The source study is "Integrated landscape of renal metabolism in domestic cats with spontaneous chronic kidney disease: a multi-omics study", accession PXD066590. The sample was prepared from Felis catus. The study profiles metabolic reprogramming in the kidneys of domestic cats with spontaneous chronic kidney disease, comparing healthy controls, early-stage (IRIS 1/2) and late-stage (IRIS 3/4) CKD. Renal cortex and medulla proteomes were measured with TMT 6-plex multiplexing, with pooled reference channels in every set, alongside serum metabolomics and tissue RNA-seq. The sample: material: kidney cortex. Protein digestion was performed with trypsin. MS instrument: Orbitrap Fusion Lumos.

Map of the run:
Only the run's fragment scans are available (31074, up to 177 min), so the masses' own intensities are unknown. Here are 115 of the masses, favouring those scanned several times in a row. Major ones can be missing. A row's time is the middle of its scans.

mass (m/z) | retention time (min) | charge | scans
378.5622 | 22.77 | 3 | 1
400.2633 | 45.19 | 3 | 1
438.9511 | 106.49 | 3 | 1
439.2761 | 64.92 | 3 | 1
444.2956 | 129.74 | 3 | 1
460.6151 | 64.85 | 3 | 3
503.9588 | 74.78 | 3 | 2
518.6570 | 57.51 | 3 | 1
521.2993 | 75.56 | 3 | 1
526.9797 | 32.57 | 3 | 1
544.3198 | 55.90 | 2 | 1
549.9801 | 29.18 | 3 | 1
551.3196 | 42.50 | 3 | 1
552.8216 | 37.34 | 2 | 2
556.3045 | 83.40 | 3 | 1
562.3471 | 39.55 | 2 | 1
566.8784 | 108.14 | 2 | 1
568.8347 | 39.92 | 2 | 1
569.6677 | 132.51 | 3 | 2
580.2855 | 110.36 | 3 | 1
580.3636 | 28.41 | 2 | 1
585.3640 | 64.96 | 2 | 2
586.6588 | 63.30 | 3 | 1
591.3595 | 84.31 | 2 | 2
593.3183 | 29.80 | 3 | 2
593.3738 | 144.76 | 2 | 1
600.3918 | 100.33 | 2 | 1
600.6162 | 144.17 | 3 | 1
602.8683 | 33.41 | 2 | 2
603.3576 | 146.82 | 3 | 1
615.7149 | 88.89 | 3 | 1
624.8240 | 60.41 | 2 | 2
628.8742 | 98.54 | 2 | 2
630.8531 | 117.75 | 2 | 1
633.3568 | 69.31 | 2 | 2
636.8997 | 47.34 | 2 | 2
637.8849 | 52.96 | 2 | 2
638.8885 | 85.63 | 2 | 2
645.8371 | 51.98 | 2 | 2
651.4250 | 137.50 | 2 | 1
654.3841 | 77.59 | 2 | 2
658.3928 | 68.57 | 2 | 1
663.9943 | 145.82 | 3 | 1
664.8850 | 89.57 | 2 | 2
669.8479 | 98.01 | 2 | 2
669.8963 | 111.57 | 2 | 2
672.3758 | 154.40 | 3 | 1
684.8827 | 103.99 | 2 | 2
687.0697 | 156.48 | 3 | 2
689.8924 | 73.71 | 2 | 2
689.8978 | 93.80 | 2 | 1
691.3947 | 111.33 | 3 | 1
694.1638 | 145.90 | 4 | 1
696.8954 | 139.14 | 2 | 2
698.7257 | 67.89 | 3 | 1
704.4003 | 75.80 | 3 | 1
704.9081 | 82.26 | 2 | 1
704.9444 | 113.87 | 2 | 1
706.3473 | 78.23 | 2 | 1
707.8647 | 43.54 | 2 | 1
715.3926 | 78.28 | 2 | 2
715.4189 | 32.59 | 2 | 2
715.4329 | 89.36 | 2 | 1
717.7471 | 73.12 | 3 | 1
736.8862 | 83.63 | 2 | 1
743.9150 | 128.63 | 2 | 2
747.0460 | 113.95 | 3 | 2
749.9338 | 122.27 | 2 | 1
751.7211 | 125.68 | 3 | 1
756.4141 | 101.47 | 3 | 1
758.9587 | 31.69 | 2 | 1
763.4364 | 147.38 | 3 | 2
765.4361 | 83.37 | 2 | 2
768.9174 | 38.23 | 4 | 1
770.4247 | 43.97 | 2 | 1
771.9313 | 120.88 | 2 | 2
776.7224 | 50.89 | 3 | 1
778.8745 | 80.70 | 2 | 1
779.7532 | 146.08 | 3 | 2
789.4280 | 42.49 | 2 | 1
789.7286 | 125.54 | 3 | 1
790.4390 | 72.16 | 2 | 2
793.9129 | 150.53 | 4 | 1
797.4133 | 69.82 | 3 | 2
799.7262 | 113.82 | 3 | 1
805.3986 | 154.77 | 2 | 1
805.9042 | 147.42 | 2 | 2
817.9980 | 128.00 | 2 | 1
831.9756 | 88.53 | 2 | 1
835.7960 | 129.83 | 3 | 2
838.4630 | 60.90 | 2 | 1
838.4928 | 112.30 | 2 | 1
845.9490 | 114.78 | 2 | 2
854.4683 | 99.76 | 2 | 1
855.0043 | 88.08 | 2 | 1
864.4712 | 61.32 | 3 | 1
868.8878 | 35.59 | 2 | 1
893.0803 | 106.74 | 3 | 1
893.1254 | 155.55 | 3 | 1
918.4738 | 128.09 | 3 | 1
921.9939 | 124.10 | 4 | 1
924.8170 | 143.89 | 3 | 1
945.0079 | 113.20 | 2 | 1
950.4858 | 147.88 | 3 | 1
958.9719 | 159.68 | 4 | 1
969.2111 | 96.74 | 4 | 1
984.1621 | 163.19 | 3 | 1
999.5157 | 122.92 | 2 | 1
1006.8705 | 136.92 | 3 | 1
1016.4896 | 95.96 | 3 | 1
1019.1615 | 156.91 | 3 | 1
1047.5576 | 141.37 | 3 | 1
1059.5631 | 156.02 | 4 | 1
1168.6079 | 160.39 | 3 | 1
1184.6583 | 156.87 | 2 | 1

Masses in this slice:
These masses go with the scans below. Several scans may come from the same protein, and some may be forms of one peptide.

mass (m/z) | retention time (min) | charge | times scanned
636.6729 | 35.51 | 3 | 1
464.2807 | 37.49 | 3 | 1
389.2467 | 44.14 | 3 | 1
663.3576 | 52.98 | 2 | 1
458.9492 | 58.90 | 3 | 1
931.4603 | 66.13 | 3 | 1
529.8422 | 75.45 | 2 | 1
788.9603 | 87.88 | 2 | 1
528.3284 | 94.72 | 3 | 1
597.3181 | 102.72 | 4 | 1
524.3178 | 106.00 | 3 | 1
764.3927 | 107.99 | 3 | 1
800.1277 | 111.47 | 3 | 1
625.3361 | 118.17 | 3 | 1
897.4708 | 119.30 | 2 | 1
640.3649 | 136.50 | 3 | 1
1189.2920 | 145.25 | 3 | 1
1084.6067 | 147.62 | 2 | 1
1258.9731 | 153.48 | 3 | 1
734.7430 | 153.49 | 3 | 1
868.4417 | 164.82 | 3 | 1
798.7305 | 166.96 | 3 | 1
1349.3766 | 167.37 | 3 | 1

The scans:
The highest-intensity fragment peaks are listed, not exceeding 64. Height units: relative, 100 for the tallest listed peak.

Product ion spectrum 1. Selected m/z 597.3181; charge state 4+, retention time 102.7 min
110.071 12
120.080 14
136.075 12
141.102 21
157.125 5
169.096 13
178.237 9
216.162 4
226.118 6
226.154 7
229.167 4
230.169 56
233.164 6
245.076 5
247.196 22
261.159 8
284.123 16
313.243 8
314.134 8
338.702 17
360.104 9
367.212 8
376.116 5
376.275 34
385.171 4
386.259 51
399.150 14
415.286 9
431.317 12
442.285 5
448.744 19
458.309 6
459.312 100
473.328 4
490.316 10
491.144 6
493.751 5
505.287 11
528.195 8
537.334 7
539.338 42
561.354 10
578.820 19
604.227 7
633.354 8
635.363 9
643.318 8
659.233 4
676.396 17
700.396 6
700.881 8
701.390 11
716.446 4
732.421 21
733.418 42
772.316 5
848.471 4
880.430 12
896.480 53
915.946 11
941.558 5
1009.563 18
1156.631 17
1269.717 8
Best match: TK[TMT6plex]PADDEMLFIYGHYK[TMT6plex] (confident)
Protein: Acyl-CoA-binding protein (REEP5, A0ABI7WN12)
Labelled peaks:
110.071 12 imm H
120.080 14 imm F
136.075 12 imm Y
141.102 21 int(PA-CO)
157.125 5 ?
169.096 13 int(PA)
178.237 9 ?
216.162 4 ?
226.118 6 ?
226.154 7 ?
229.167 4 ?
230.169 56 tag ion
233.164 6 int(LF-CO)
245.076 5 int(DE)
247.196 22 ?
261.159 8 int(LF)
284.123 16 int(PAD)
313.243 8 ?
314.134 8 ?
338.702 17 y3++
360.104 9 int(DDE)
367.212 8 y4++
376.116 5 int(DEM)
376.275 34 y1
385.171 4 ?
386.259 51 ?
399.150 14 int(PADD)
415.286 9 ?
431.317 12 a2
442.285 5 b2-NH3
448.744 19 y5++
458.309 6 ?
459.312 100 b2
473.328 4 ?
490.316 10 ?
491.144 6 int(DDEM)
493.751 5 b7++
505.287 11 y6++
528.195 8 int(PADDE)
537.334 7 ?
539.338 42 y2
561.354 10 ?
578.820 19 y7++
604.227 7 ?
633.354 8 ?
635.363 9 y8++
643.318 8 y14+++
659.233 4 int(PADDEM)
676.396 17 y3
700.396 6 ?
700.881 8 y9++
701.390 11 ?
716.446 4 ?
732.421 21 ?
733.418 42 y4
772.316 5 ?
848.471 4 ?
880.430 12 y12++
896.480 53 y5
915.946 11 y13++
941.558 5 ?
1009.563 18 y6
1156.631 17 y7
1269.717 8 y8

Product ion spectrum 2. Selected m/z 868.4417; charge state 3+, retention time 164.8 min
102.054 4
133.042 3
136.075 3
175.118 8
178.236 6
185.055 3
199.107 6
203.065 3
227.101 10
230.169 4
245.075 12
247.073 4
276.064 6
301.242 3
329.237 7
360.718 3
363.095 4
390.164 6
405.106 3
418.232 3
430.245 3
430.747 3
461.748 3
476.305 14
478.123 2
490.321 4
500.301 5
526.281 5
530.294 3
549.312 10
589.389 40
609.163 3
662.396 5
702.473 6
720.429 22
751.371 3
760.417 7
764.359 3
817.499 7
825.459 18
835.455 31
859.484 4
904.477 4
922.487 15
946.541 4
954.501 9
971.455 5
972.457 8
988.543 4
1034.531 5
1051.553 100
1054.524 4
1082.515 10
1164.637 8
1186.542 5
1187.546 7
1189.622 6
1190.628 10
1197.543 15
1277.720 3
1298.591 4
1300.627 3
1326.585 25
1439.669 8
Best match: [TMT6plex]-VFIMDSC[Carbamidomethyl]DELIPEYLNFIR (confident)
Protein: Histidine kinase/HSP90-like ATPase domain-containing protein (HSP90AB1, A0ABI7XV76)
Labelled peaks:
102.054 4 imm E
133.042 3 imm C(cam)
136.075 3 imm Y
175.118 8 y1
178.236 6 ?
185.055 3 int(DS-H2O)
199.107 6 int(PE-CO)
203.065 3 int(DS)
227.101 10 int(PE)
230.169 4 tag ion
245.075 12 int(DE)
247.073 4 int(MD)
276.064 6 int(C[Carbamidomethyl]D)
301.242 3 a1
329.237 7 b1
360.718 3 ?
363.095 4 int(DSC[Carbamidomethyl])
390.164 6 int(PEY)
405.106 3 int(C[Carbamidomethyl]DE)
418.232 3 ?
430.245 3 ?
430.747 3 ?
461.748 3 ?
476.305 14 b2
478.123 2 int(DSC[Carbamidomethyl]D)
490.321 4 ?
500.301 5 ?
526.281 5 y8++
530.294 3 ?
549.312 10 y4
589.389 40 b3
609.163 3 ?
662.396 5 y5
702.473 6 ?
720.429 22 b4
751.371 3 ?
760.417 7 ?
764.359 3 int(PEYLNF)
817.499 7 ?
825.459 18 y6
835.455 31 b5
859.484 4 ?
904.477 4 b6-H2O
922.487 15 b6
946.541 4 ?
954.501 9 y7
971.455 5 ?
972.457 8 ?
988.543 4 ?
1034.531 5 y8-NH3
1051.553 100 y8
1054.524 4 a7
1082.515 10 b7
1164.637 8 y9
1186.542 5 ?
1187.546 7 ?
1189.622 6 ?
1190.628 10 ?
1197.543 15 b8
1277.720 3 y10
1298.591 4 a9
1300.627 3 ?
1326.585 25 b9
1439.669 8 b10

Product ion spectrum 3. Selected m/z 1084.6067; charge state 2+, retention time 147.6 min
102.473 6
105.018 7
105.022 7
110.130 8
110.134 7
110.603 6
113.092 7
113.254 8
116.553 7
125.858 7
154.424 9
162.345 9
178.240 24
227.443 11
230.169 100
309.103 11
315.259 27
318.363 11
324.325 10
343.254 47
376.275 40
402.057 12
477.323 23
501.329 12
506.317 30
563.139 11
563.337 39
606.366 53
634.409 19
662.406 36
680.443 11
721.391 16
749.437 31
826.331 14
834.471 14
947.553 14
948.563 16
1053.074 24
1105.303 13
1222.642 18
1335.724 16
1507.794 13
Best match: [TMT6plex]-LYGVSLC[Carbamidomethyl]QAILDETK[TMT6plex] (confident)
Protein: Annexin (ANXA1, A0ABI7YAP7)
Labelled peaks:
102.473 6 ?
105.018 7 ?
105.022 7 ?
110.130 8 ?
110.134 7 ?
110.603 6 ?
113.092 7 ?
113.254 8 ?
116.553 7 ?
125.858 7 ?
154.424 9 ?
162.345 9 ?
178.240 24 ?
227.443 11 ?
230.169 100 tag ion
309.103 11 ?
315.259 27 a1
318.363 11 ?
324.325 10 ?
343.254 47 b1
376.275 40 y1
402.057 12 ?
477.323 23 y2
501.329 12 ?
506.317 30 b2
563.139 11 ?
563.337 39 b3
606.366 53 y3
634.409 19 a4
662.406 36 b4
680.443 11 ?
721.391 16 y4
749.437 31 b5
826.331 14 ?
834.471 14 y5
947.553 14 y6
948.563 16 y6 iso1
1053.074 24 ?
1105.303 13 ?
1222.642 18 ?
1335.724 16 ?
1507.794 13 ?

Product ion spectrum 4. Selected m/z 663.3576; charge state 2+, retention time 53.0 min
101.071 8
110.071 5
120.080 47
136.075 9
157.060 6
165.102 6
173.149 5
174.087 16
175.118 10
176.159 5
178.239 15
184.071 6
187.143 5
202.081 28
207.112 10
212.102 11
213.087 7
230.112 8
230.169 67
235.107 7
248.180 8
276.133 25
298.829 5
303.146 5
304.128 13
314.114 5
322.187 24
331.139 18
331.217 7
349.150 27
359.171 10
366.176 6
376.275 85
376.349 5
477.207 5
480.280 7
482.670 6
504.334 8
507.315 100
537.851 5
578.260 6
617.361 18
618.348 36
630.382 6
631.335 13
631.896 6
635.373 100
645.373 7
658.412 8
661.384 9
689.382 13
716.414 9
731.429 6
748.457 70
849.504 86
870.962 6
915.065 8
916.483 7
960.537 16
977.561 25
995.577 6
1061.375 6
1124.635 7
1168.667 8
Best match: NSFQTLQMK[TMT6plex] (confident)
Protein: Amine oxidase (AOC1, A0ABI7XRB1)
Labelled peaks:
101.071 8 imm Q
110.071 5 ?
120.080 47 imm F
136.075 9 ?
157.060 6 ?
165.102 6 ?
173.149 5 ?
174.087 16 a2
175.118 10 ?
176.159 5 ?
178.239 15 ?
184.071 6 b2-H2O
187.143 5 ?
202.081 28 b2
207.112 10 int(SF-CO)
212.102 11 int(QT-H2O)
213.087 7 ?
230.112 8 int(QT)
230.169 67 tag ion
235.107 7 int(SF)
248.180 8 ?
276.133 25 int(FQ)
298.829 5 ?
303.146 5 ?
304.128 13 ?
314.114 5 ?
322.187 24 ?
331.139 18 b3-H2O
331.217 7 ?
349.150 27 b3
359.171 10 ?
366.176 6 ?
376.275 85 y1
376.349 5 ?
477.207 5 b4
480.280 7 y6-H2O++
482.670 6 ?
504.334 8 ?
507.315 100 y2
537.851 5 ?
578.260 6 b5
617.361 18 y3-H2O
618.348 36 y3-NH3
630.382 6 ?
631.335 13 ?
631.896 6 ?
635.373 100 y3
645.373 7 ?
658.412 8 ?
661.384 9 ?
689.382 13 ?
716.414 9 ?
731.429 6 y4-NH3
748.457 70 y4
849.504 86 y5
870.962 6 ?
915.065 8 ?
916.483 7 ?
960.537 16 y6-NH3
977.561 25 y6
995.577 6 ?
1061.375 6 ?
1124.635 7 y7
1168.667 8 ?

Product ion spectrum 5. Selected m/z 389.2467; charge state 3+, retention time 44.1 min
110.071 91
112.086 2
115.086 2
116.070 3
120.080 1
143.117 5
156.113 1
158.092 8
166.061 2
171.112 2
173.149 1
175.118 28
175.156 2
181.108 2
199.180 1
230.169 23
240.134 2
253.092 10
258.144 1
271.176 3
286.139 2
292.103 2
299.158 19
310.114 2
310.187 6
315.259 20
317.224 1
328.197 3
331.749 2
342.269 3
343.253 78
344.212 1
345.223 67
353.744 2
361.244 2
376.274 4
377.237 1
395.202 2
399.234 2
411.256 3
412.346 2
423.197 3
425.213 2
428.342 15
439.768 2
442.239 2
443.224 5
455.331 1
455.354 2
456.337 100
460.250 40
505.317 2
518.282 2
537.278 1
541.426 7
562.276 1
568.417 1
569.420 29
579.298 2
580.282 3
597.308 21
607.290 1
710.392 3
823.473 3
Best match: [TMT6plex]-LLIHDGIR (confident)
Protein: Phospholysine phosphohistidine inorganic pyrophosphate phosphatase (LHPP, A0ABI7WQA4)
Labelled peaks:
110.071 91 imm H
112.086 2 imm R-NH3
115.086 2 ?
116.070 3 ?
120.080 1 ?
143.117 5 int(GI-CO)
156.113 1 ?
158.092 8 y1-NH3
166.061 2 ?
171.112 2 int(GI)
173.149 1 ?
175.118 28 y1
175.156 2 ?
181.108 2 ?
199.180 1 ?
230.169 23 tag ion
240.134 2 ?
253.092 10 int(HD)
258.144 1 ?
271.176 3 y2-NH3
286.139 2 int(DGI)
292.103 2 ?
299.158 19 y5++
310.114 2 int(HDG)
310.187 6 ?
315.259 20 a1
317.224 1 ?
328.197 3 y3-NH3
331.749 2 ?
342.269 3 ?
343.253 78 b1
344.212 1 ?
345.223 67 y3
353.744 2 b4++
361.244 2 ?
376.274 4 ?
377.237 1 ?
395.202 2 ?
399.234 2 ?
411.256 3 b5++
412.346 2 ?
423.197 3 int(IHDG)
425.213 2 ?
428.342 15 a2
439.768 2 b6++
442.239 2 y4-H2O
443.224 5 y4-NH3
455.331 1 ?
455.354 2 ?
456.337 100 b2
460.250 40 y4
505.317 2 ?
518.282 2 ?
537.278 1 ?
541.426 7 a3
562.276 1 ?
568.417 1 ?
569.420 29 b3
579.298 2 y5-H2O
580.282 3 y5-NH3
597.308 21 y5
607.290 1 ?
710.392 3 y6
823.473 3 y7

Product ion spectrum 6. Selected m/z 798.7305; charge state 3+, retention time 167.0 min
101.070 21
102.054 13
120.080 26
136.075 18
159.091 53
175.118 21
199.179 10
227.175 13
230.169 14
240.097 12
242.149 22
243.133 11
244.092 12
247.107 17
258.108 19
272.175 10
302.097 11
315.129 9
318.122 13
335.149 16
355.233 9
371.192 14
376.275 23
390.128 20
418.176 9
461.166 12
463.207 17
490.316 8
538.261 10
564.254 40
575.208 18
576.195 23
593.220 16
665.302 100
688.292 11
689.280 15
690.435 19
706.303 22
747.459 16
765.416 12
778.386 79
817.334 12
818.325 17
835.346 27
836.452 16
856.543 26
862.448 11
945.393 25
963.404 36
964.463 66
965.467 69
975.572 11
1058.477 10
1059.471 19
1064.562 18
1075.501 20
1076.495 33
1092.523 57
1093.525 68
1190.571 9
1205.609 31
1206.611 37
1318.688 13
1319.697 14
Best match: unknown

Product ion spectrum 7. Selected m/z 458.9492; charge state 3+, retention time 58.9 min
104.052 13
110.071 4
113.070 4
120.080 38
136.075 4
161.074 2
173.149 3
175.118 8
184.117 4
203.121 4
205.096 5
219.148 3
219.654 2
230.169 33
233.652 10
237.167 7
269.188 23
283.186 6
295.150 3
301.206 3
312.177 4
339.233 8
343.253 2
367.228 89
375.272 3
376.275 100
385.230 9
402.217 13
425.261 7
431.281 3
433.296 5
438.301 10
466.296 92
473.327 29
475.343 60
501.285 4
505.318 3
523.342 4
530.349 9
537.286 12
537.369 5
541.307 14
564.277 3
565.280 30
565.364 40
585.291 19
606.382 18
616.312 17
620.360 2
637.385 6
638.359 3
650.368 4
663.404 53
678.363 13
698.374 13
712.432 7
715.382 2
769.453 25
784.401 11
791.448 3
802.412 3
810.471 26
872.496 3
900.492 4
Best match: [TMT6plex]-HVVFGMVK[TMT6plex] (confident)
Protein: Peptidyl-prolyl cis-trans isomerase A (PPIA, Q8HXS3)
Labelled peaks:
104.052 13 imm M
110.071 4 imm H
113.070 4 ?
120.080 38 imm F
136.075 4 ?
161.074 2 ?
173.149 3 ?
175.118 8 ?
184.117 4 b1++
203.121 4 ?
205.096 5 int(FG)
219.148 3 ?
219.654 2 ?
230.169 33 tag ion
233.652 10 b2++
237.167 7 ?
269.188 23 ?
283.186 6 b3++
295.150 3 ?
301.206 3 ?
312.177 4 ?
339.233 8 a1
343.253 2 ?
367.228 89 b1
375.272 3 ?
376.275 100 y1
385.230 9 b5++
402.217 13 ?
425.261 7 ?
431.281 3 ?
433.296 5 ?
438.301 10 a2
466.296 92 b2
473.327 29 ?
475.343 60 y2
501.285 4 ?
505.318 3 ?
523.342 4 ?
530.349 9 ?
537.286 12 ?
537.369 5 a3
541.307 14 ?
564.277 3 ?
565.280 30 ?
565.364 40 b3
585.291 19 ?
606.382 18 y3
616.312 17 ?
620.360 2 ?
637.385 6 ?
638.359 3 ?
650.368 4 ?
663.404 53 y4
678.363 13 ?
698.374 13 ?
712.432 7 b4
715.382 2 ?
769.453 25 b5
784.401 11 ?
791.448 3 ?
802.412 3 ?
810.471 26 y5
872.496 3 a6
900.492 4 b6
Probable second peptide in the scan: [TMT6plex]-DGYILC[Carbamidomethyl]LHR (3+), giving y1 175.12, y2 312.18, b2 402.22, y3 425.26, b3 565.28, y4 585.29, b4 678.36, y5 698.37, b5 791.45

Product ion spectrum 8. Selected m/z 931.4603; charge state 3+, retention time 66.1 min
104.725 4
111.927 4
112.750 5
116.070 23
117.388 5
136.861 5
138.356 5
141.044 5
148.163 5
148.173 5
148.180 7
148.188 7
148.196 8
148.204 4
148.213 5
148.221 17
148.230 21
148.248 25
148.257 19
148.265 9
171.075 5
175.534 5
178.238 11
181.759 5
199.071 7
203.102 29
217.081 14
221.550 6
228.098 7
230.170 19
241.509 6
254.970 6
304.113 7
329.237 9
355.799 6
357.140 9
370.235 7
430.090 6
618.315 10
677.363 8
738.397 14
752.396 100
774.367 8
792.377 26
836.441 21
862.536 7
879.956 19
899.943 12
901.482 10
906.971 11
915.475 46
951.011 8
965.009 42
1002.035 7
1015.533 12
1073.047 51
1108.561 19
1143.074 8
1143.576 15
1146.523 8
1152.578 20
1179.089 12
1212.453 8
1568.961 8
Best match: [TMT6plex]-VC[Carbamidomethyl]ESSPAGEK[TMT6plex]PASAVTDASASESP (confident)
Protein: PDZ GRASP-type domain-containing protein (GORASP2, A0ABI7YVC2)
Labelled peaks:
104.725 4 ?
111.927 4 ?
112.750 5 ?
116.070 23 y1
117.388 5 ?
136.861 5 ?
138.356 5 ?
141.044 5 ?
148.163 5 ?
148.173 5 ?
148.180 7 ?
148.188 7 ?
148.196 8 ?
148.204 4 ?
148.213 5 ?
148.221 17 ?
148.230 21 ?
148.248 25 ?
148.257 19 ?
148.265 9 ?
171.075 5 ?
175.534 5 ?
178.238 11 ?
181.759 5 ?
199.071 7 int(ES-H2O)
203.102 29 y2
217.081 14 int(ES)
221.550 6 ?
228.098 7 ?
230.170 19 tag ion
241.509 6 ?
254.970 6 ?
304.113 7 int(ESS)
329.237 9 b1
355.799 6 ?
357.140 9 ?
370.235 7 ?
430.090 6 ?
618.315 10 b3
677.363 8 ?
738.397 14 ?
752.396 100 b10++
774.367 8 b5-H2O
792.377 26 b5
836.441 21 b12++
862.536 7 ?
879.956 19 b13++
899.943 12 ?
901.482 10 ?
906.971 11 ?
915.475 46 b14++
951.011 8 ?
965.009 42 b15++
1002.035 7 ?
1015.533 12 b16++
1073.047 51 b17++
1108.561 19 b18++
1143.074 8 b19-H2O++
1143.576 15 b19-NH3++
1146.523 8 b9
1152.578 20 ?
1179.089 12 b20-NH3++
1212.453 8 ?
1568.961 8 ?

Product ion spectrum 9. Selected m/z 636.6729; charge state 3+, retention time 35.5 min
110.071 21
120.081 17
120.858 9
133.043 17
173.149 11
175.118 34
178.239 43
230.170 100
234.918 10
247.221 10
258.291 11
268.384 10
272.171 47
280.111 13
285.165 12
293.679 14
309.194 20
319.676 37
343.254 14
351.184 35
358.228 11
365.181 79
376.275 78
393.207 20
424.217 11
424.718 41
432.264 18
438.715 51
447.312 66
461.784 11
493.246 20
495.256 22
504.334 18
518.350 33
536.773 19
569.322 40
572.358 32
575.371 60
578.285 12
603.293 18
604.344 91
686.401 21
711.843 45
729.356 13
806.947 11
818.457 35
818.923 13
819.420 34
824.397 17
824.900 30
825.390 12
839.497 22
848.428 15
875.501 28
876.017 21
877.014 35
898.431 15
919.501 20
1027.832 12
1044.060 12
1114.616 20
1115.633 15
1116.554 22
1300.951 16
Best match: [TMT6plex]-TTHC[Carbamidomethyl]FLTDQGAAK[TMT6plex] (confident)
Protein: Isoaspartyl peptidase/L-asparaginase (ASRGL1, A0ABI8ARW8)
Labelled peaks:
110.071 21 imm H
120.081 17 imm F
120.858 9 ?
133.043 17 imm C(cam)
173.149 11 ?
175.118 34 ?
178.239 43 ?
230.170 100 tag ion
234.918 10 ?
247.221 10 ?
258.291 11 ?
268.384 10 ?
272.171 47 ?
280.111 13 ?
285.165 12 b3++
293.679 14 ?
309.194 20 ?
319.676 37 ?
343.254 14 ?
351.184 35 ?
358.228 11 ?
365.181 79 b4++
376.275 78 y1
393.207 20 ?
424.217 11 ?
424.718 41 ?
432.264 18 b2
438.715 51 b5++
447.312 66 y2
461.784 11 ?
493.246 20 ?
495.256 22 b6++
504.334 18 ?
518.350 33 y3
536.773 19 b7-H2O++
569.322 40 b3
572.358 32 ?
575.371 60 y4
578.285 12 ?
603.293 18 b8++
604.344 91 ?
686.401 21 y5-NH3
711.843 45 ?
729.356 13 b4
806.947 11 ?
818.457 35 y6
818.923 13 ?
819.420 34 ?
824.397 17 ?
824.900 30 ?
825.390 12 ?
839.497 22 ?
848.428 15 ?
875.501 28 ?
876.017 21 ?
877.014 35 ?
898.431 15 ?
919.501 20 y7
1027.832 12 ?
1044.060 12 ?
1114.616 20 ?
1115.633 15 ?
1116.554 22 ?
1300.951 16 ?

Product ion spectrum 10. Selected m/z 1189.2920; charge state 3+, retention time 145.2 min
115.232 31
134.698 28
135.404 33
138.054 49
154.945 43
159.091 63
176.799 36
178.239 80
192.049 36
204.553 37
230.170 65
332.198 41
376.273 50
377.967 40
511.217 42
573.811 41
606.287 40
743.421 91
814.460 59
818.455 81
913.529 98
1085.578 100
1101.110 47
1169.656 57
Best match: [TMT6plex]-ASQAGVAVGDWVLSIDGENAGGLTHIEAQNK[TMT6plex] (possible)
Protein: PDZ and LIM domain protein 7 (PDLIM7, A0ABI7Y8F4), if the peptide is right
Labelled peaks:
115.232 31 ?
134.698 28 ?
135.404 33 ?
138.054 49 ?
154.945 43 ?
159.091 63 imm W
176.799 36 ?
178.239 80 ?
192.049 36 ?
204.553 37 ?
230.170 65 tag ion
332.198 41 ?
376.273 50 y1
377.967 40 ?
511.217 42 ?
573.811 41 ?
606.287 40 ?
743.421 91 b6
814.460 59 b7
818.455 81 y5
913.529 98 b8
1085.578 100 b10
1101.110 47 ?
1169.656 57 ?

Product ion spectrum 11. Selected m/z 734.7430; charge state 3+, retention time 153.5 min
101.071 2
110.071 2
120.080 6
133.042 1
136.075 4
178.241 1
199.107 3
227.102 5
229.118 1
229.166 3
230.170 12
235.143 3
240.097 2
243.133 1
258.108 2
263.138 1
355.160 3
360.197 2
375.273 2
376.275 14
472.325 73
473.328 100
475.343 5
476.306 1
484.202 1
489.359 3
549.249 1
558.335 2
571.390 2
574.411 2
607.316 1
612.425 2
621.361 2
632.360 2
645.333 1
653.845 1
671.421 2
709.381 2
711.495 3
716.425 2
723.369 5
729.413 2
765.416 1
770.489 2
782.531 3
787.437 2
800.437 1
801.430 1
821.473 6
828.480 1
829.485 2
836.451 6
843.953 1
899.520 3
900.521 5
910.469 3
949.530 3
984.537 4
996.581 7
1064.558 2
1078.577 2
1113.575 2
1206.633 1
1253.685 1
Best match: [TMT6plex]-FVSC[Carbamidomethyl]LLEQPEVLVVGAGR (probable)
Protein: Rab3 GTPase-activating protein catalytic subunit (RAB3GAP1, A0ABI7YCG6)
Labelled peaks:
101.071 2 imm Q
110.071 2 ?
120.080 6 imm F
133.042 1 imm C(cam)
136.075 4 ?
178.241 1 ?
199.107 3 ?
227.102 5 ?
229.118 1 ?
229.166 3 ?
230.170 12 tag ion
235.143 3 ?
240.097 2 ?
243.133 1 ?
258.108 2 ?
263.138 1 ?
355.160 3 ?
360.197 2 y4
375.273 2 ?
376.275 14 ?
472.325 73 ?
473.328 100 ?
475.343 5 ?
476.306 1 b2
484.202 1 ?
489.359 3 ?
549.249 1 ?
558.335 2 y6
571.390 2 ?
574.411 2 ?
607.316 1 ?
612.425 2 ?
621.361 2 ?
632.360 2 ?
645.333 1 ?
653.845 1 ?
671.421 2 y7
709.381 2 ?
711.495 3 ?
716.425 2 ?
723.369 5 b4
729.413 2 ?
765.416 1 ?
770.489 2 y8
782.531 3 ?
787.437 2 ?
800.437 1 ?
801.430 1 ?
821.473 6 ?
828.480 1 ?
829.485 2 ?
836.451 6 b5
843.953 1 ?
899.520 3 y9
900.521 5 ?
910.469 3 ?
949.530 3 b6
984.537 4 ?
996.581 7 y10
1064.558 2 ?
1078.577 2 b7
1113.575 2 ?
1206.633 1 b8
1253.685 1 y12

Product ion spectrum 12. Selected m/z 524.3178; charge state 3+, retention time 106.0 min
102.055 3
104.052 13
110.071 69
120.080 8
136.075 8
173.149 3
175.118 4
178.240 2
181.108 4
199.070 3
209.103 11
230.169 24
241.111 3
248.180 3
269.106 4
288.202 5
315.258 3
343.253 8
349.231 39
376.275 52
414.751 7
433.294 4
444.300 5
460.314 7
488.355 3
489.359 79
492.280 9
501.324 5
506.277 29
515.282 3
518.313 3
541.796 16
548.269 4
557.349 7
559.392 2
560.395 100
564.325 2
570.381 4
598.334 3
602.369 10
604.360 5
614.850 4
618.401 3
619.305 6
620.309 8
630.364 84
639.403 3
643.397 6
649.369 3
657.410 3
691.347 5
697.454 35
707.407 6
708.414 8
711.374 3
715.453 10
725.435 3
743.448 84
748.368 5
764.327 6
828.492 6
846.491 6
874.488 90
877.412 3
Best match: [TMT6plex]-ITGEIMHALK[TMT6plex] (confident)
Protein: PDZ and LIM domain protein 7 (PDLIM7, A0ABI7Y8F4)
Labelled peaks:
102.055 3 imm E
104.052 13 imm M
110.071 69 imm H
120.080 8 ?
136.075 8 ?
173.149 3 ?
175.118 4 ?
178.240 2 ?
181.108 4 int(HA-CO)
199.070 3 ?
209.103 11 int(HA)
230.169 24 tag ion
241.111 3 int(MH-CO)
248.180 3 ?
269.106 4 int(MH)
288.202 5 ?
315.258 3 a1
343.253 8 b1
349.231 39 y4++
376.275 52 y1
414.751 7 y5++
433.294 4 ?
444.300 5 b2
460.314 7 ?
488.355 3 ?
489.359 79 y2
492.280 9 ?
501.324 5 b3
506.277 29 b7++
515.282 3 ?
518.313 3 precursor-H2O+++
541.796 16 b8++
548.269 4 ?
557.349 7 ?
559.392 2 ?
560.395 100 y3
564.325 2 y8++
570.381 4 ?
598.334 3 b9++
602.369 10 a4
604.360 5 ?
614.850 4 y9++
618.401 3 ?
619.305 6 ?
620.309 8 ?
630.364 84 b4
639.403 3 ?
643.397 6 ?
649.369 3 ?
657.410 3 ?
691.347 5 ?
697.454 35 y4
707.407 6 ?
708.414 8 ?
711.374 3 ?
715.453 10 a5
725.435 3 b5-H2O
743.448 84 b5
748.368 5 ?
764.327 6 ?
828.492 6 y5
846.491 6 a6
874.488 90 b6
877.412 3 ?

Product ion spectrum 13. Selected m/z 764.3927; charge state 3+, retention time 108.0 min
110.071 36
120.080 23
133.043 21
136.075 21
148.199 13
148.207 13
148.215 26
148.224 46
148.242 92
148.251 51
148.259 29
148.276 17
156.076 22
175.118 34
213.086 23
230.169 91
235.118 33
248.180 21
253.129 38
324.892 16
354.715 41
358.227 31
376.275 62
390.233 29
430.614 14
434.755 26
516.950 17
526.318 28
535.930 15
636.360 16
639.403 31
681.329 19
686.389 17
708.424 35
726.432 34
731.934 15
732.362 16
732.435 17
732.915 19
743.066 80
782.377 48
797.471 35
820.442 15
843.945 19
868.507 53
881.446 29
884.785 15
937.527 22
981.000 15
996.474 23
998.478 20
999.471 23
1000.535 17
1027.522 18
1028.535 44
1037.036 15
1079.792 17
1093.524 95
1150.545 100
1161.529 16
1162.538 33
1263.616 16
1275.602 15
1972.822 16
Best match: [TMT6plex]-QPALSAAC[Carbamidomethyl]LGPDVTTQYGGR (confident)
Protein: Acylamino-acid-releasing enzyme (RNF123, A0ABI7ZM50)
Labelled peaks:
110.071 36 ?
120.080 23 ?
133.043 21 imm C(cam)
136.075 21 imm Y
148.199 13 ?
148.207 13 ?
148.215 26 ?
148.224 46 ?
148.242 92 ?
148.251 51 ?
148.259 29 ?
148.276 17 ?
156.076 22 ?
175.118 34 y1
213.086 23 ?
230.169 91 tag ion
235.118 33 ?
248.180 21 ?
253.129 38 ?
324.892 16 ?
354.715 41 ?
358.227 31 b1
376.275 62 ?
390.233 29 ?
430.614 14 ?
434.755 26 ?
516.950 17 ?
526.318 28 b3
535.930 15 ?
636.360 16 ?
639.403 31 b4
681.329 19 y6
686.389 17 ?
708.424 35 b5-H2O
726.432 34 b5
731.934 15 ?
732.362 16 ?
732.435 17 ?
732.915 19 ?
743.066 80 ?
782.377 48 y7
797.471 35 b6
820.442 15 ?
843.945 19 ?
868.507 53 b7
881.446 29 y8
884.785 15 ?
937.527 22 ?
981.000 15 ?
996.474 23 y9
998.478 20 ?
999.471 23 ?
1000.535 17 a8
1027.522 18 ?
1028.535 44 b8
1037.036 15 ?
1079.792 17 ?
1093.524 95 y10
1150.545 100 y11
1161.529 16 ?
1162.538 33 ?
1263.616 16 ?
1275.602 15 ?
1972.822 16 ?

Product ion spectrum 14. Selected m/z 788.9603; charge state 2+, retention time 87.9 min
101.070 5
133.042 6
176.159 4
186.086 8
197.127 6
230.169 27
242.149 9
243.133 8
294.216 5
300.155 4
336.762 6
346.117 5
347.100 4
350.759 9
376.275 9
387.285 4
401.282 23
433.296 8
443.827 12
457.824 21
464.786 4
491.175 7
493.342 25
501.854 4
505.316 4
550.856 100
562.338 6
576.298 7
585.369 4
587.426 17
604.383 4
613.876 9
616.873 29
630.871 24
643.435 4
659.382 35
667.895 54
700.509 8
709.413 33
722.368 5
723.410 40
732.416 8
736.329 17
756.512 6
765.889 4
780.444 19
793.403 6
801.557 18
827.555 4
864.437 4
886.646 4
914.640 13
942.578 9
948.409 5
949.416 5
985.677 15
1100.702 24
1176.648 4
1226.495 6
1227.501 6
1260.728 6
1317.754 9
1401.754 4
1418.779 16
Best match: [TMT6plex]-K[TMT6plex]ITIADC[Carbamidomethyl]GQI (confident)
Protein: Peptidyl-prolyl cis-trans isomerase A (PPIA, Q8HXS3)
Labelled peaks:
101.070 5 imm Q
133.042 6 imm C(cam)
176.159 4 ?
186.086 8 int(GQ)
197.127 6 ?
230.169 27 tag ion
242.149 9 y2-H2O
243.133 8 y2-NH3
294.216 5 ?
300.155 4 y3-NH3
336.762 6 ?
346.117 5 int(C[Carbamidomethyl]GQ)
347.100 4 int(ADC[Carbamidomethyl])
350.759 9 ?
376.275 9 ?
387.285 4 ?
401.282 23 ?
433.296 8 ?
443.827 12 ?
457.824 21 ?
464.786 4 ?
491.175 7 ?
493.342 25 b5++
501.854 4 ?
505.316 4 ?
550.856 100 b6++
562.338 6 ?
576.298 7 ?
585.369 4 ?
587.426 17 b1
604.383 4 ?
613.876 9 ?
616.873 29 ?
630.871 24 b7++
643.435 4 ?
659.382 35 b8++
667.895 54 ?
700.509 8 b2
709.413 33 ?
722.368 5 ?
723.410 40 b9++
732.416 8 ?
736.329 17 ?
756.512 6 ?
765.889 4 ?
780.444 19 precursor-NH3++
793.403 6 ?
801.557 18 b3
827.555 4 ?
864.437 4 ?
886.646 4 a4
914.640 13 b4
942.578 9 ?
948.409 5 ?
949.416 5 ?
985.677 15 b5
1100.702 24 b6
1176.648 4 ?
1226.495 6 ?
1227.501 6 ?
1260.728 6 b7
1317.754 9 b8
1401.754 4 ?
1418.779 16 ?

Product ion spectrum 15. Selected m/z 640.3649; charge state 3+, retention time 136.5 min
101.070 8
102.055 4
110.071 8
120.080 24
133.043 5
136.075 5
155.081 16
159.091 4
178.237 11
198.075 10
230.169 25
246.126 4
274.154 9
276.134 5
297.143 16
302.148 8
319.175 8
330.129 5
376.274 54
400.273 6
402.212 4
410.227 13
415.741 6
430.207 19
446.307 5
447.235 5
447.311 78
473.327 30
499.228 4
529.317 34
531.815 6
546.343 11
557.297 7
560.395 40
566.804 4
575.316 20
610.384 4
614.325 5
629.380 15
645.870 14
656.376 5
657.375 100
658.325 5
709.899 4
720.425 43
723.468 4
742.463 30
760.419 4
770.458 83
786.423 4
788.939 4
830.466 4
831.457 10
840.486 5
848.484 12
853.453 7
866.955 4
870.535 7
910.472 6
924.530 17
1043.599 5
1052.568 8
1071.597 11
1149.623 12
Best match: [TMT6plex]-GLEQIPGFQC[Carbamidomethyl]LAK[TMT6plex] (confident)
Protein: RB binding protein 9, serine hydrolase (RBBP9, A0ABI7VWF2)
Labelled peaks:
101.070 8 imm Q
102.055 4 imm E
110.071 8 ?
120.080 24 imm F
133.043 5 imm C(cam)
136.075 5 ?
155.081 16 int(PG)
159.091 4 ?
178.237 11 ?
198.075 10 ?
230.169 25 tag ion
246.126 4 ?
274.154 9 ?
276.134 5 int(FQ)
297.143 16 ?
302.148 8 int(PGF)
319.175 8 ?
330.129 5 ?
376.274 54 y1
400.273 6 b2
402.212 4 ?
410.227 13 ?
415.741 6 ?
430.207 19 int(PGFQ)
446.307 5 ?
447.235 5 ?
447.311 78 y2
473.327 30 ?
499.228 4 ?
529.317 34 b3
531.815 6 ?
546.343 11 ?
557.297 7 ?
560.395 40 y3
566.804 4 y8-NH3++
575.316 20 y8++
610.384 4 ?
614.325 5 ?
629.380 15 a4
645.870 14 ?
656.376 5 ?
657.375 100 b4
658.325 5 ?
709.899 4 ?
720.425 43 y4
723.468 4 ?
742.463 30 a5
760.419 4 ?
770.458 83 b5
786.423 4 ?
788.939 4 ?
830.466 4 ?
831.457 10 y5-NH3
840.486 5 ?
848.484 12 y5
853.453 7 ?
866.955 4 ?
870.535 7 ?
910.472 6 ?
924.530 17 b7
1043.599 5 a8
1052.568 8 y7
1071.597 11 b8
1149.623 12 y8

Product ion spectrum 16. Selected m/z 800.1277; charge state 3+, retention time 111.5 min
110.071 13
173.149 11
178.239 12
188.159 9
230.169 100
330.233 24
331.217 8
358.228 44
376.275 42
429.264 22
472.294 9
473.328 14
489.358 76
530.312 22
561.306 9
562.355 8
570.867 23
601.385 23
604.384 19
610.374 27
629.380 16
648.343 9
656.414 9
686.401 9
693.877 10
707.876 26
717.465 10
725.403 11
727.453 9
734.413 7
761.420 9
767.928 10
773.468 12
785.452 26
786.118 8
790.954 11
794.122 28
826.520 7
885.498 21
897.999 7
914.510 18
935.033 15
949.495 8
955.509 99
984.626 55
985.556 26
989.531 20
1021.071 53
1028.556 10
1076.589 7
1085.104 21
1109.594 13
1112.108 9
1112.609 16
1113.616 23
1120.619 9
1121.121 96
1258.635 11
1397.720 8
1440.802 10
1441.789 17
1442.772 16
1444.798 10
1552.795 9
Best match: [TMT6plex]-QATVGDINTERPGLLDLK[TMT6plex] (confident)
Protein: Acyl-CoA-binding protein (REEP5, A0ABI7WN12)
Labelled peaks:
110.071 13 ?
173.149 11 ?
178.239 12 ?
188.159 9 ?
230.169 100 tag ion
330.233 24 a1
331.217 8 ?
358.228 44 b1
376.275 42 y1
429.264 22 b2
472.294 9 ?
473.328 14 ?
489.358 76 y2
530.312 22 b3
561.306 9 ?
562.355 8 y8-NH3++
570.867 23 y8++
601.385 23 a4
604.384 19 y3
610.374 27 ?
629.380 16 b4
648.343 9 ?
656.414 9 ?
686.401 9 b5
693.877 10 ?
707.876 26 b11++
717.465 10 y4
725.403 11 ?
727.453 9 ?
734.413 7 y11-NH3++
761.420 9 ?
767.928 10 ?
773.468 12 ?
785.452 26 ?
786.118 8 ?
790.954 11 y12-NH3++
794.122 28 precursor-H2O+++
826.520 7 ?
885.498 21 y14++
897.999 7 b15++
914.510 18 b7
935.033 15 y15++
949.495 8 ?
955.509 99 b16++
984.626 55 y7
985.556 26 y16++
989.531 20 ?
1021.071 53 y17++
1028.556 10 b8
1076.589 7 ?
1085.104 21 ?
1109.594 13 ?
1112.108 9 ?
1112.609 16 ?
1113.616 23 ?
1120.619 9 ?
1121.121 96 ?
1258.635 11 b10
1397.720 8 b11-NH3
1440.802 10 ?
1441.789 17 ?
1442.772 16 ?
1444.798 10 ?
1552.795 9 ?

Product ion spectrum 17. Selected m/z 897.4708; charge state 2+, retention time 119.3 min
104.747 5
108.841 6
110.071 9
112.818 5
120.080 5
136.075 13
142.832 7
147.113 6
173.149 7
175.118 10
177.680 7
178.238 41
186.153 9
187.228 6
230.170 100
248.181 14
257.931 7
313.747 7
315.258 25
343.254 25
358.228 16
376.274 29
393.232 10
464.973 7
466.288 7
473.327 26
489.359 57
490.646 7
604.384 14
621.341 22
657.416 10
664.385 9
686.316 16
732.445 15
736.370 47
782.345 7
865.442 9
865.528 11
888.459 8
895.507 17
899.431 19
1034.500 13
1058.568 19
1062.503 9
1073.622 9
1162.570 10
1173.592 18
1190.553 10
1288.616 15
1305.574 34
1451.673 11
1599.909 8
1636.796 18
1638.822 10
Best match: [TMT6plex]-IYDDYYQDLK[TMT6plex] (confident)
Protein: Ig-like domain-containing protein (CXADR, A0ABI7WI44)
Labelled peaks:
104.747 5 ?
108.841 6 ?
110.071 9 ?
112.818 5 ?
120.080 5 ?
136.075 13 imm Y
142.832 7 ?
147.113 6 ?
173.149 7 ?
175.118 10 ?
177.680 7 ?
178.238 41 ?
186.153 9 ?
187.228 6 ?
230.170 100 tag ion
248.181 14 ?
257.931 7 ?
313.747 7 ?
315.258 25 a1
343.254 25 b1
358.228 16 ?
376.274 29 y1
393.232 10 ?
464.973 7 ?
466.288 7 ?
473.327 26 ?
489.359 57 y2
490.646 7 ?
604.384 14 y3
621.341 22 b3
657.416 10 ?
664.385 9 ?
686.316 16 ?
732.445 15 y4
736.370 47 b4
782.345 7 ?
865.442 9 ?
865.528 11 ?
888.459 8 precursor-H2O++
895.507 17 y5
899.431 19 b5
1034.500 13 a6
1058.568 19 y6
1062.503 9 b6
1073.622 9 ?
1162.570 10 ?
1173.592 18 y7
1190.553 10 b7
1288.616 15 y8
1305.574 34 b8
1451.673 11 y9
1599.909 8 ?
1636.796 18 ?
1638.822 10 ?

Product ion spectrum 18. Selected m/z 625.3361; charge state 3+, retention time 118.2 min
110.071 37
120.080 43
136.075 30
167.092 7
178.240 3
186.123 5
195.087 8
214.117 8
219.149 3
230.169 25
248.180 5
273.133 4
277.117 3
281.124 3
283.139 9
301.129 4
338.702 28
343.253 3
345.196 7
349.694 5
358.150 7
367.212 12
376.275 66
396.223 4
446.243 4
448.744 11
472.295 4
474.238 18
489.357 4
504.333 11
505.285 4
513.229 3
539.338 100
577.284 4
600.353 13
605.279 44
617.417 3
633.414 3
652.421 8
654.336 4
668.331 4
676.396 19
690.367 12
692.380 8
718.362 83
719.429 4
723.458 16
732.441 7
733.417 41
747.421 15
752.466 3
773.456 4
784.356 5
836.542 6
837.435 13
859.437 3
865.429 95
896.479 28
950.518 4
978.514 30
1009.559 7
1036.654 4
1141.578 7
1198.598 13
Against scan 1, this peptide measures about 512.26 Da lighter. Shared peaks include scan 1's y3, y3++, y4, y4++, y5, y5++, y6 and y6++.
Best match: [TMT6plex]-DEMLFIYGHYK[TMT6plex] (confident)
Protein: Acyl-CoA-binding protein (REEP5, A0ABI7WN12)
Labelled peaks:
110.071 37 imm H
120.080 43 imm F
136.075 30 imm Y
167.092 7 int(GH-CO)
178.240 3 ?
186.123 5 ?
195.087 8 int(GH)
214.117 8 ?
219.149 3 ?
230.169 25 tag ion
248.180 5 ?
273.133 4 int(HY-CO)
277.117 3 ?
281.124 3 ?
283.139 9 ?
301.129 4 int(HY)
338.702 28 y3++
343.253 3 ?
345.196 7 b1
349.694 5 ?
358.150 7 int(YGH)
367.212 12 y4++
376.275 66 y1
396.223 4 ?
446.243 4 a2
448.744 11 y5++
472.295 4 ?
474.238 18 b2
489.357 4 ?
504.333 11 ?
505.285 4 y6++
513.229 3 ?
539.338 100 y2
577.284 4 a3
600.353 13 ?
605.279 44 b3
617.417 3 ?
633.414 3 ?
652.421 8 ?
654.336 4 ?
668.331 4 b9++
676.396 19 y3
690.367 12 a4
692.380 8 ?
718.362 83 b4
719.429 4 ?
723.458 16 ?
732.441 7 ?
733.417 41 y4
747.421 15 ?
752.466 3 ?
773.456 4 ?
784.356 5 ?
836.542 6 ?
837.435 13 a5
859.437 3 ?
865.429 95 b5
896.479 28 y5
950.518 4 a6
978.514 30 b6
1009.559 7 y6
1036.654 4 ?
1141.578 7 b7
1198.598 13 b8

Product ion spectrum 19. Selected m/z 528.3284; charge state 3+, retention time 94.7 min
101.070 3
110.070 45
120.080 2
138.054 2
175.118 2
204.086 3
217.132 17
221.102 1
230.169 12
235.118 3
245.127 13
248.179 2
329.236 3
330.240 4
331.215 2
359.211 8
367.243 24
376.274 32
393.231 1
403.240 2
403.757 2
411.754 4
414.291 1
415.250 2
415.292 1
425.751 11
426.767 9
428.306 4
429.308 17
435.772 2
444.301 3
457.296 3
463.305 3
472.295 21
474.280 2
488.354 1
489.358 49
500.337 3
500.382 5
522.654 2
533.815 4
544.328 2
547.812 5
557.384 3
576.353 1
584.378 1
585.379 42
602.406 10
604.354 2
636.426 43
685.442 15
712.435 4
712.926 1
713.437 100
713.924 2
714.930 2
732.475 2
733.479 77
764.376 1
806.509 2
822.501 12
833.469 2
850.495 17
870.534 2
Best match: [TMT6plex]-ELLQHPFLK[TMT6plex] (confident)
Protein: non-specific serine/threonine protein kinase (PAK2, A0ABI7XA10)
Labelled peaks:
101.070 3 imm Q
110.070 45 imm H
120.080 2 imm F
138.054 2 ?
175.118 2 ?
204.086 3 ?
217.132 17 int(PF-CO)
221.102 1 ?
230.169 12 tag ion
235.118 3 int(HP)
245.127 13 int(PF)
248.179 2 ?
329.236 3 ?
330.240 4 ?
331.215 2 a1
359.211 8 b1
367.243 24 y4++
376.274 32 y1
393.231 1 ?
403.240 2 ?
403.757 2 ?
411.754 4 ?
414.291 1 ?
415.250 2 ?
415.292 1 ?
425.751 11 b5++
426.767 9 ?
428.306 4 ?
429.308 17 ?
435.772 2 y5++
444.301 3 a2
457.296 3 ?
463.305 3 ?
472.295 21 b2
474.280 2 b6++
488.354 1 ?
489.358 49 y2
500.337 3 ?
500.382 5 ?
522.654 2 precursor-NH3+++
533.815 4 ?
544.328 2 ?
547.812 5 b7++
557.384 3 a3
576.353 1 ?
584.378 1 ?
585.379 42 b3
602.406 10 ?
604.354 2 b8++
636.426 43 y3
685.442 15 a4
712.435 4 ?
712.926 1 ?
713.437 100 b4
713.924 2 ?
714.930 2 ?
732.475 2 ?
733.479 77 y4
764.376 1 ?
806.509 2 ?
822.501 12 a5
833.469 2 b5-NH3
850.495 17 b5
870.534 2 y5

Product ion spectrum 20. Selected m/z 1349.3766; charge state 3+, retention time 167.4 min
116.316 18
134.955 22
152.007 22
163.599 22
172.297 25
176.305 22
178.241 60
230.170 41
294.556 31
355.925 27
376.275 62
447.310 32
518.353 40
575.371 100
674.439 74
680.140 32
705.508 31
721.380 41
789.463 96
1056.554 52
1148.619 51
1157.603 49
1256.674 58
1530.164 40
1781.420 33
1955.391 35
Best match: [TMT6plex]-YFVSSGSVTVNADSSVQLLAEEAVTLDMLDVGAAK[TMT6plex] as its M+1 isotope (probable)
Protein: ATP synthase F(1) complex subunit delta, mitochondrial (ATP5F1D, A0ABI7ZYB1)
Labelled peaks:
116.316 18 ?
134.955 22 ?
152.007 22 ?
163.599 22 ?
172.297 25 ?
176.305 22 ?
178.241 60 ?
230.170 41 tag ion
294.556 31 ?
355.925 27 ?
376.275 62 y1
447.310 32 y2
518.353 40 y3
575.371 100 y4
674.439 74 y5
680.140 32 ?
705.508 31 ?
721.380 41 ?
789.463 96 y6
1056.554 52 b8
1148.619 51 y9
1157.603 49 b9
1256.674 58 b10
1530.164 40 ?
1781.420 33 ?
1955.391 35 ?

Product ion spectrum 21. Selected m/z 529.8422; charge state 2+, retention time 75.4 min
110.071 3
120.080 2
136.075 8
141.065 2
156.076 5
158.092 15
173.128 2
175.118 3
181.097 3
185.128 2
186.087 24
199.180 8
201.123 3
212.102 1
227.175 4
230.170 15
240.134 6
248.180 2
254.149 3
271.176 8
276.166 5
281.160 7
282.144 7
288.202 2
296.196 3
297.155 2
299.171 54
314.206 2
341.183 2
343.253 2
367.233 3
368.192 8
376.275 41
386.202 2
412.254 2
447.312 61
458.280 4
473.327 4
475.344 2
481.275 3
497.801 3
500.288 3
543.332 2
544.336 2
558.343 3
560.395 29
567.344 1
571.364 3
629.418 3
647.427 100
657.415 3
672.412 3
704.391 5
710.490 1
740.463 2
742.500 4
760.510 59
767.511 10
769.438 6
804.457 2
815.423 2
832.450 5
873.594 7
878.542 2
Best match: NALLSLAK[TMT6plex] (confident)
Protein: Annexin (ANXA1, A0ABI7YAP7)
Labelled peaks:
110.071 3 ?
120.080 2 ?
136.075 8 ?
141.065 2 ?
156.076 5 ?
158.092 15 a2
173.128 2 int(LS-CO)
175.118 3 ?
181.097 3 ?
185.128 2 int(AL)
186.087 24 b2
199.180 8 int(LL-CO)
201.123 3 int(LS)
212.102 1 ?
227.175 4 int(LL)
230.170 15 tag ion
240.134 6 ?
248.180 2 ?
254.149 3 ?
271.176 8 a3
276.166 5 ?
281.160 7 b3-H2O
282.144 7 b3-NH3
288.202 2 ?
296.196 3 int(LLS-H2O)
297.155 2 ?
299.171 54 b3
314.206 2 int(LLS)
341.183 2 ?
343.253 2 ?
367.233 3 ?
368.192 8 ?
376.275 41 y1
386.202 2 ?
412.254 2 b4
447.312 61 y2
458.280 4 ?
473.327 4 ?
475.344 2 ?
481.275 3 b5-H2O
497.801 3 ?
500.288 3 ?
543.332 2 ?
544.336 2 ?
558.343 3 ?
560.395 29 y3
567.344 1 ?
571.364 3 ?
629.418 3 y4-H2O
647.427 100 y4
657.415 3 ?
672.412 3 ?
704.391 5 ?
710.490 1 ?
740.463 2 ?
742.500 4 y5-H2O
760.510 59 y5
767.511 10 ?
769.438 6 ?
804.457 2 ?
815.423 2 ?
832.450 5 ?
873.594 7 y6
878.542 2 ?

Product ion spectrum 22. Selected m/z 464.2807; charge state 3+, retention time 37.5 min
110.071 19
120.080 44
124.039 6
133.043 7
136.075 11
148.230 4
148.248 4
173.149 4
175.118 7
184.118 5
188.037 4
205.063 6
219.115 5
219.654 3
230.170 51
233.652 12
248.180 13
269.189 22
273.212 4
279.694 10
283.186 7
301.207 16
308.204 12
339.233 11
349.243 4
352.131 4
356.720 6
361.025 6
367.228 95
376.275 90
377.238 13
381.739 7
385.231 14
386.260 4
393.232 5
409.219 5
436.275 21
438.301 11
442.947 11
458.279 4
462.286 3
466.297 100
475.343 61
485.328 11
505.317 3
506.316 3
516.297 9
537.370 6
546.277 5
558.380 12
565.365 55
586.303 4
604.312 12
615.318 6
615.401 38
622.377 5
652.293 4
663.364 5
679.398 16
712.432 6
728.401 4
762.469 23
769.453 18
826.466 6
Relative to scan 7, the neutral mass is about 15.99 Da heavier. Shared peaks include that scan's b2++, b3, b3++, b4, b5, b5++, y1 and y2. Moved by the same mass: that scan's y3 to 622.38, y4 to 679.40, y5 to 826.47.
Best match: [TMT6plex]-HVVFGM[Oxidation]VK[TMT6plex] (confident)
Protein: Peptidyl-prolyl cis-trans isomerase A (PPIA, Q8HXS3)
Labelled peaks:
110.071 19 imm H
120.080 44 imm F
124.039 6 ?
133.043 7 ?
136.075 11 ?
148.230 4 ?
148.248 4 ?
173.149 4 ?
175.118 7 ?
184.118 5 b1++
188.037 4 ?
205.063 6 int(GM[Oxidation])
219.115 5 ?
219.654 3 ?
230.170 51 tag ion
233.652 12 b2++
248.180 13 ?
269.189 22 ?
273.212 4 ?
279.694 10 ?
283.186 7 b3++
301.207 16 ?
308.204 12 ?
339.233 11 a1
349.243 4 ?
352.131 4 int(FGM[Oxidation])
356.720 6 b4++
361.025 6 ?
367.228 95 b1
376.275 90 y1
377.238 13 ?
381.739 7 ?
385.231 14 b5++
386.260 4 ?
393.232 5 ?
409.219 5 ?
436.275 21 ?
438.301 11 a2
442.947 11 precursor-CH4SO+++
458.279 4 precursor-H2O+++
462.286 3 ?
466.297 100 b2
475.343 61 y2
485.328 11 ?
505.317 3 ?
506.316 3 ?
516.297 9 ?
537.370 6 a3
546.277 5 ?
558.380 12 y3-CH4SO
565.365 55 b3
586.303 4 ?
604.312 12 ?
615.318 6 ?
615.401 38 y4-CH4SO
622.377 5 y3
652.293 4 ?
663.364 5 ?
679.398 16 y4
712.432 6 b4
728.401 4 ?
762.469 23 y5-CH4SO
769.453 18 b5
826.466 6 y5

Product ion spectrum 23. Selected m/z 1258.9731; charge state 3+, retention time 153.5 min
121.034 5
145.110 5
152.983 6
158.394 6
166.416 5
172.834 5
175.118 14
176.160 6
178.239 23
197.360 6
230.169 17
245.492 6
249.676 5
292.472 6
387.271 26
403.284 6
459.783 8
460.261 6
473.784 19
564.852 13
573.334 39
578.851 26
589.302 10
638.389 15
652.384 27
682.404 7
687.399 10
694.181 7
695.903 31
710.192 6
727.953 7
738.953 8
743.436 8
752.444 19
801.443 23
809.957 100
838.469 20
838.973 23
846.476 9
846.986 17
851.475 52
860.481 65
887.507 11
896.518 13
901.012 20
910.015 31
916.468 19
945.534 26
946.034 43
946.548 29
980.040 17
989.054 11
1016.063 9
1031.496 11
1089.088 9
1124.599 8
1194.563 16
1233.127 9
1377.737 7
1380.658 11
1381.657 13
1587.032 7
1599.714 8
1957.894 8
Best match: [TMT6plex]-TEEK[TMT6plex]PIFSLDTVASAESMSVYDDIDADVLR (confident)
Protein: ATP synthase subunit gamma (ATP5F1C, A0ABI7YGW2)
Labelled peaks:
121.034 5 ?
145.110 5 ?
152.983 6 ?
158.394 6 ?
166.416 5 ?
172.834 5 ?
175.118 14 y1
176.160 6 ?
178.239 23 ?
197.360 6 ?
230.169 17 tag ion
245.492 6 ?
249.676 5 ?
292.472 6 ?
387.271 26 y3
403.284 6 ?
459.783 8 ?
460.261 6 b2
473.784 19 b4++
564.852 13 ?
573.334 39 y5
578.851 26 b6++
589.302 10 b3
638.389 15 ?
652.384 27 b7++
682.404 7 ?
687.399 10 ?
694.181 7 ?
695.903 31 b8++
710.192 6 ?
727.953 7 ?
738.953 8 ?
743.436 8 b9-H2O++
752.444 19 b9++
801.443 23 y7
809.957 100 b10++
838.469 20 ?
838.973 23 ?
846.476 9 ?
846.986 17 ?
851.475 52 b11-H2O++
860.481 65 b11++
887.507 11 ?
896.518 13 ?
901.012 20 b12-H2O++
910.015 31 b12++
916.468 19 y8
945.534 26 b13++
946.034 43 b13++ iso1
946.548 29 ?
980.040 17 b14-H2O++
989.054 11 b14++
1016.063 9 b15-NH3++
1031.496 11 y9
1089.088 9 b16++
1124.599 8 ?
1194.563 16 y10
1233.127 9 b19-NH3++
1377.737 7 ?
1380.658 11 y12
1381.657 13 y12 iso1
1587.032 7 ?
1599.714 8 ?
1957.894 8 ?

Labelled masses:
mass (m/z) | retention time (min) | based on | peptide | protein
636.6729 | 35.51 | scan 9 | [TMT6plex]-TTHC[Carbamidomethyl]FLTDQGAAK[TMT6plex] | ASRGL1
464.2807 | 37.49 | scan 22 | [TMT6plex]-HVVFGM[Oxidation]VK[TMT6plex] | PPIA
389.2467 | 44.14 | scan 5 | [TMT6plex]-LLIHDGIR | LHPP
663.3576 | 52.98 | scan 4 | NSFQTLQMK[TMT6plex] | AOC1
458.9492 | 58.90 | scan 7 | [TMT6plex]-HVVFGMVK[TMT6plex] | PPIA
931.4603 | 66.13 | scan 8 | [TMT6plex]-VC[Carbamidomethyl]ESSPAGEK[TMT6plex]PASAVTDASASESP | GORASP2
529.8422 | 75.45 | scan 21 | NALLSLAK[TMT6plex] | ANXA1
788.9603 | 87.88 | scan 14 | [TMT6plex]-K[TMT6plex]ITIADC[Carbamidomethyl]GQI | PPIA
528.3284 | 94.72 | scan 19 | [TMT6plex]-ELLQHPFLK[TMT6plex] | PAK2
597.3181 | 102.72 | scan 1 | TK[TMT6plex]PADDEMLFIYGHYK[TMT6plex] | REEP5
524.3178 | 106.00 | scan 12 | [TMT6plex]-ITGEIMHALK[TMT6plex] | PDLIM7
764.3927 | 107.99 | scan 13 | [TMT6plex]-QPALSAAC[Carbamidomethyl]LGPDVTTQYGGR | RNF123
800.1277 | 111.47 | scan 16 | [TMT6plex]-QATVGDINTERPGLLDLK[TMT6plex] | REEP5
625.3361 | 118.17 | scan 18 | [TMT6plex]-DEMLFIYGHYK[TMT6plex] | REEP5
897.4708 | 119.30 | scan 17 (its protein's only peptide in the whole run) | [TMT6plex]-IYDDYYQDLK[TMT6plex] | CXADR (rests on one peptide)
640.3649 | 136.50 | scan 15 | [TMT6plex]-GLEQIPGFQC[Carbamidomethyl]LAK[TMT6plex] | RBBP9
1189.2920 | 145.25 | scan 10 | [TMT6plex]-ASQAGVAVGDWVLSIDGENAGGLTHIEAQNK[TMT6plex] (uncertain) | PDLIM7, if the peptide is right
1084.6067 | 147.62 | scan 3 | [TMT6plex]-LYGVSLC[Carbamidomethyl]QAILDETK[TMT6plex] | ANXA1
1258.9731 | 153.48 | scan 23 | [TMT6plex]-TEEK[TMT6plex]PIFSLDTVASAESMSVYDDIDADVLR | ATP5F1C
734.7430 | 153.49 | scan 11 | [TMT6plex]-FVSC[Carbamidomethyl]LLEQPEVLVVGAGR | RAB3GAP1
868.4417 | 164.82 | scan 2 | [TMT6plex]-VFIMDSC[Carbamidomethyl]DELIPEYLNFIR | HSP90AB1
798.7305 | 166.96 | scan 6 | not assigned | -
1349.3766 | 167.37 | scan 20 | [TMT6plex]-YFVSSGSVTVNADSSVQLLAEEAVTLDMLDVGAAK[TMT6plex] as its M+1 isotope | ATP5F1D

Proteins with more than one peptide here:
- Scans 1, 16 and 18: 3 peptides of Acyl-CoA-binding protein (REEP5, A0ABI7WN12). These scans cover residues 108-141 of its 177 residues.
- Scans 3 and 21: 2 peptides of Annexin (ANXA1, A0ABI7YAP7). These scans cover residues 197-204 and 337-351 of its 364 residues.
- Scans 7, 14 and 22: 2 peptides of Peptidyl-prolyl cis-trans isomerase A (PPIA, Q8HXS3). These scans cover residues 126-133 and 155-164 of its 164 residues.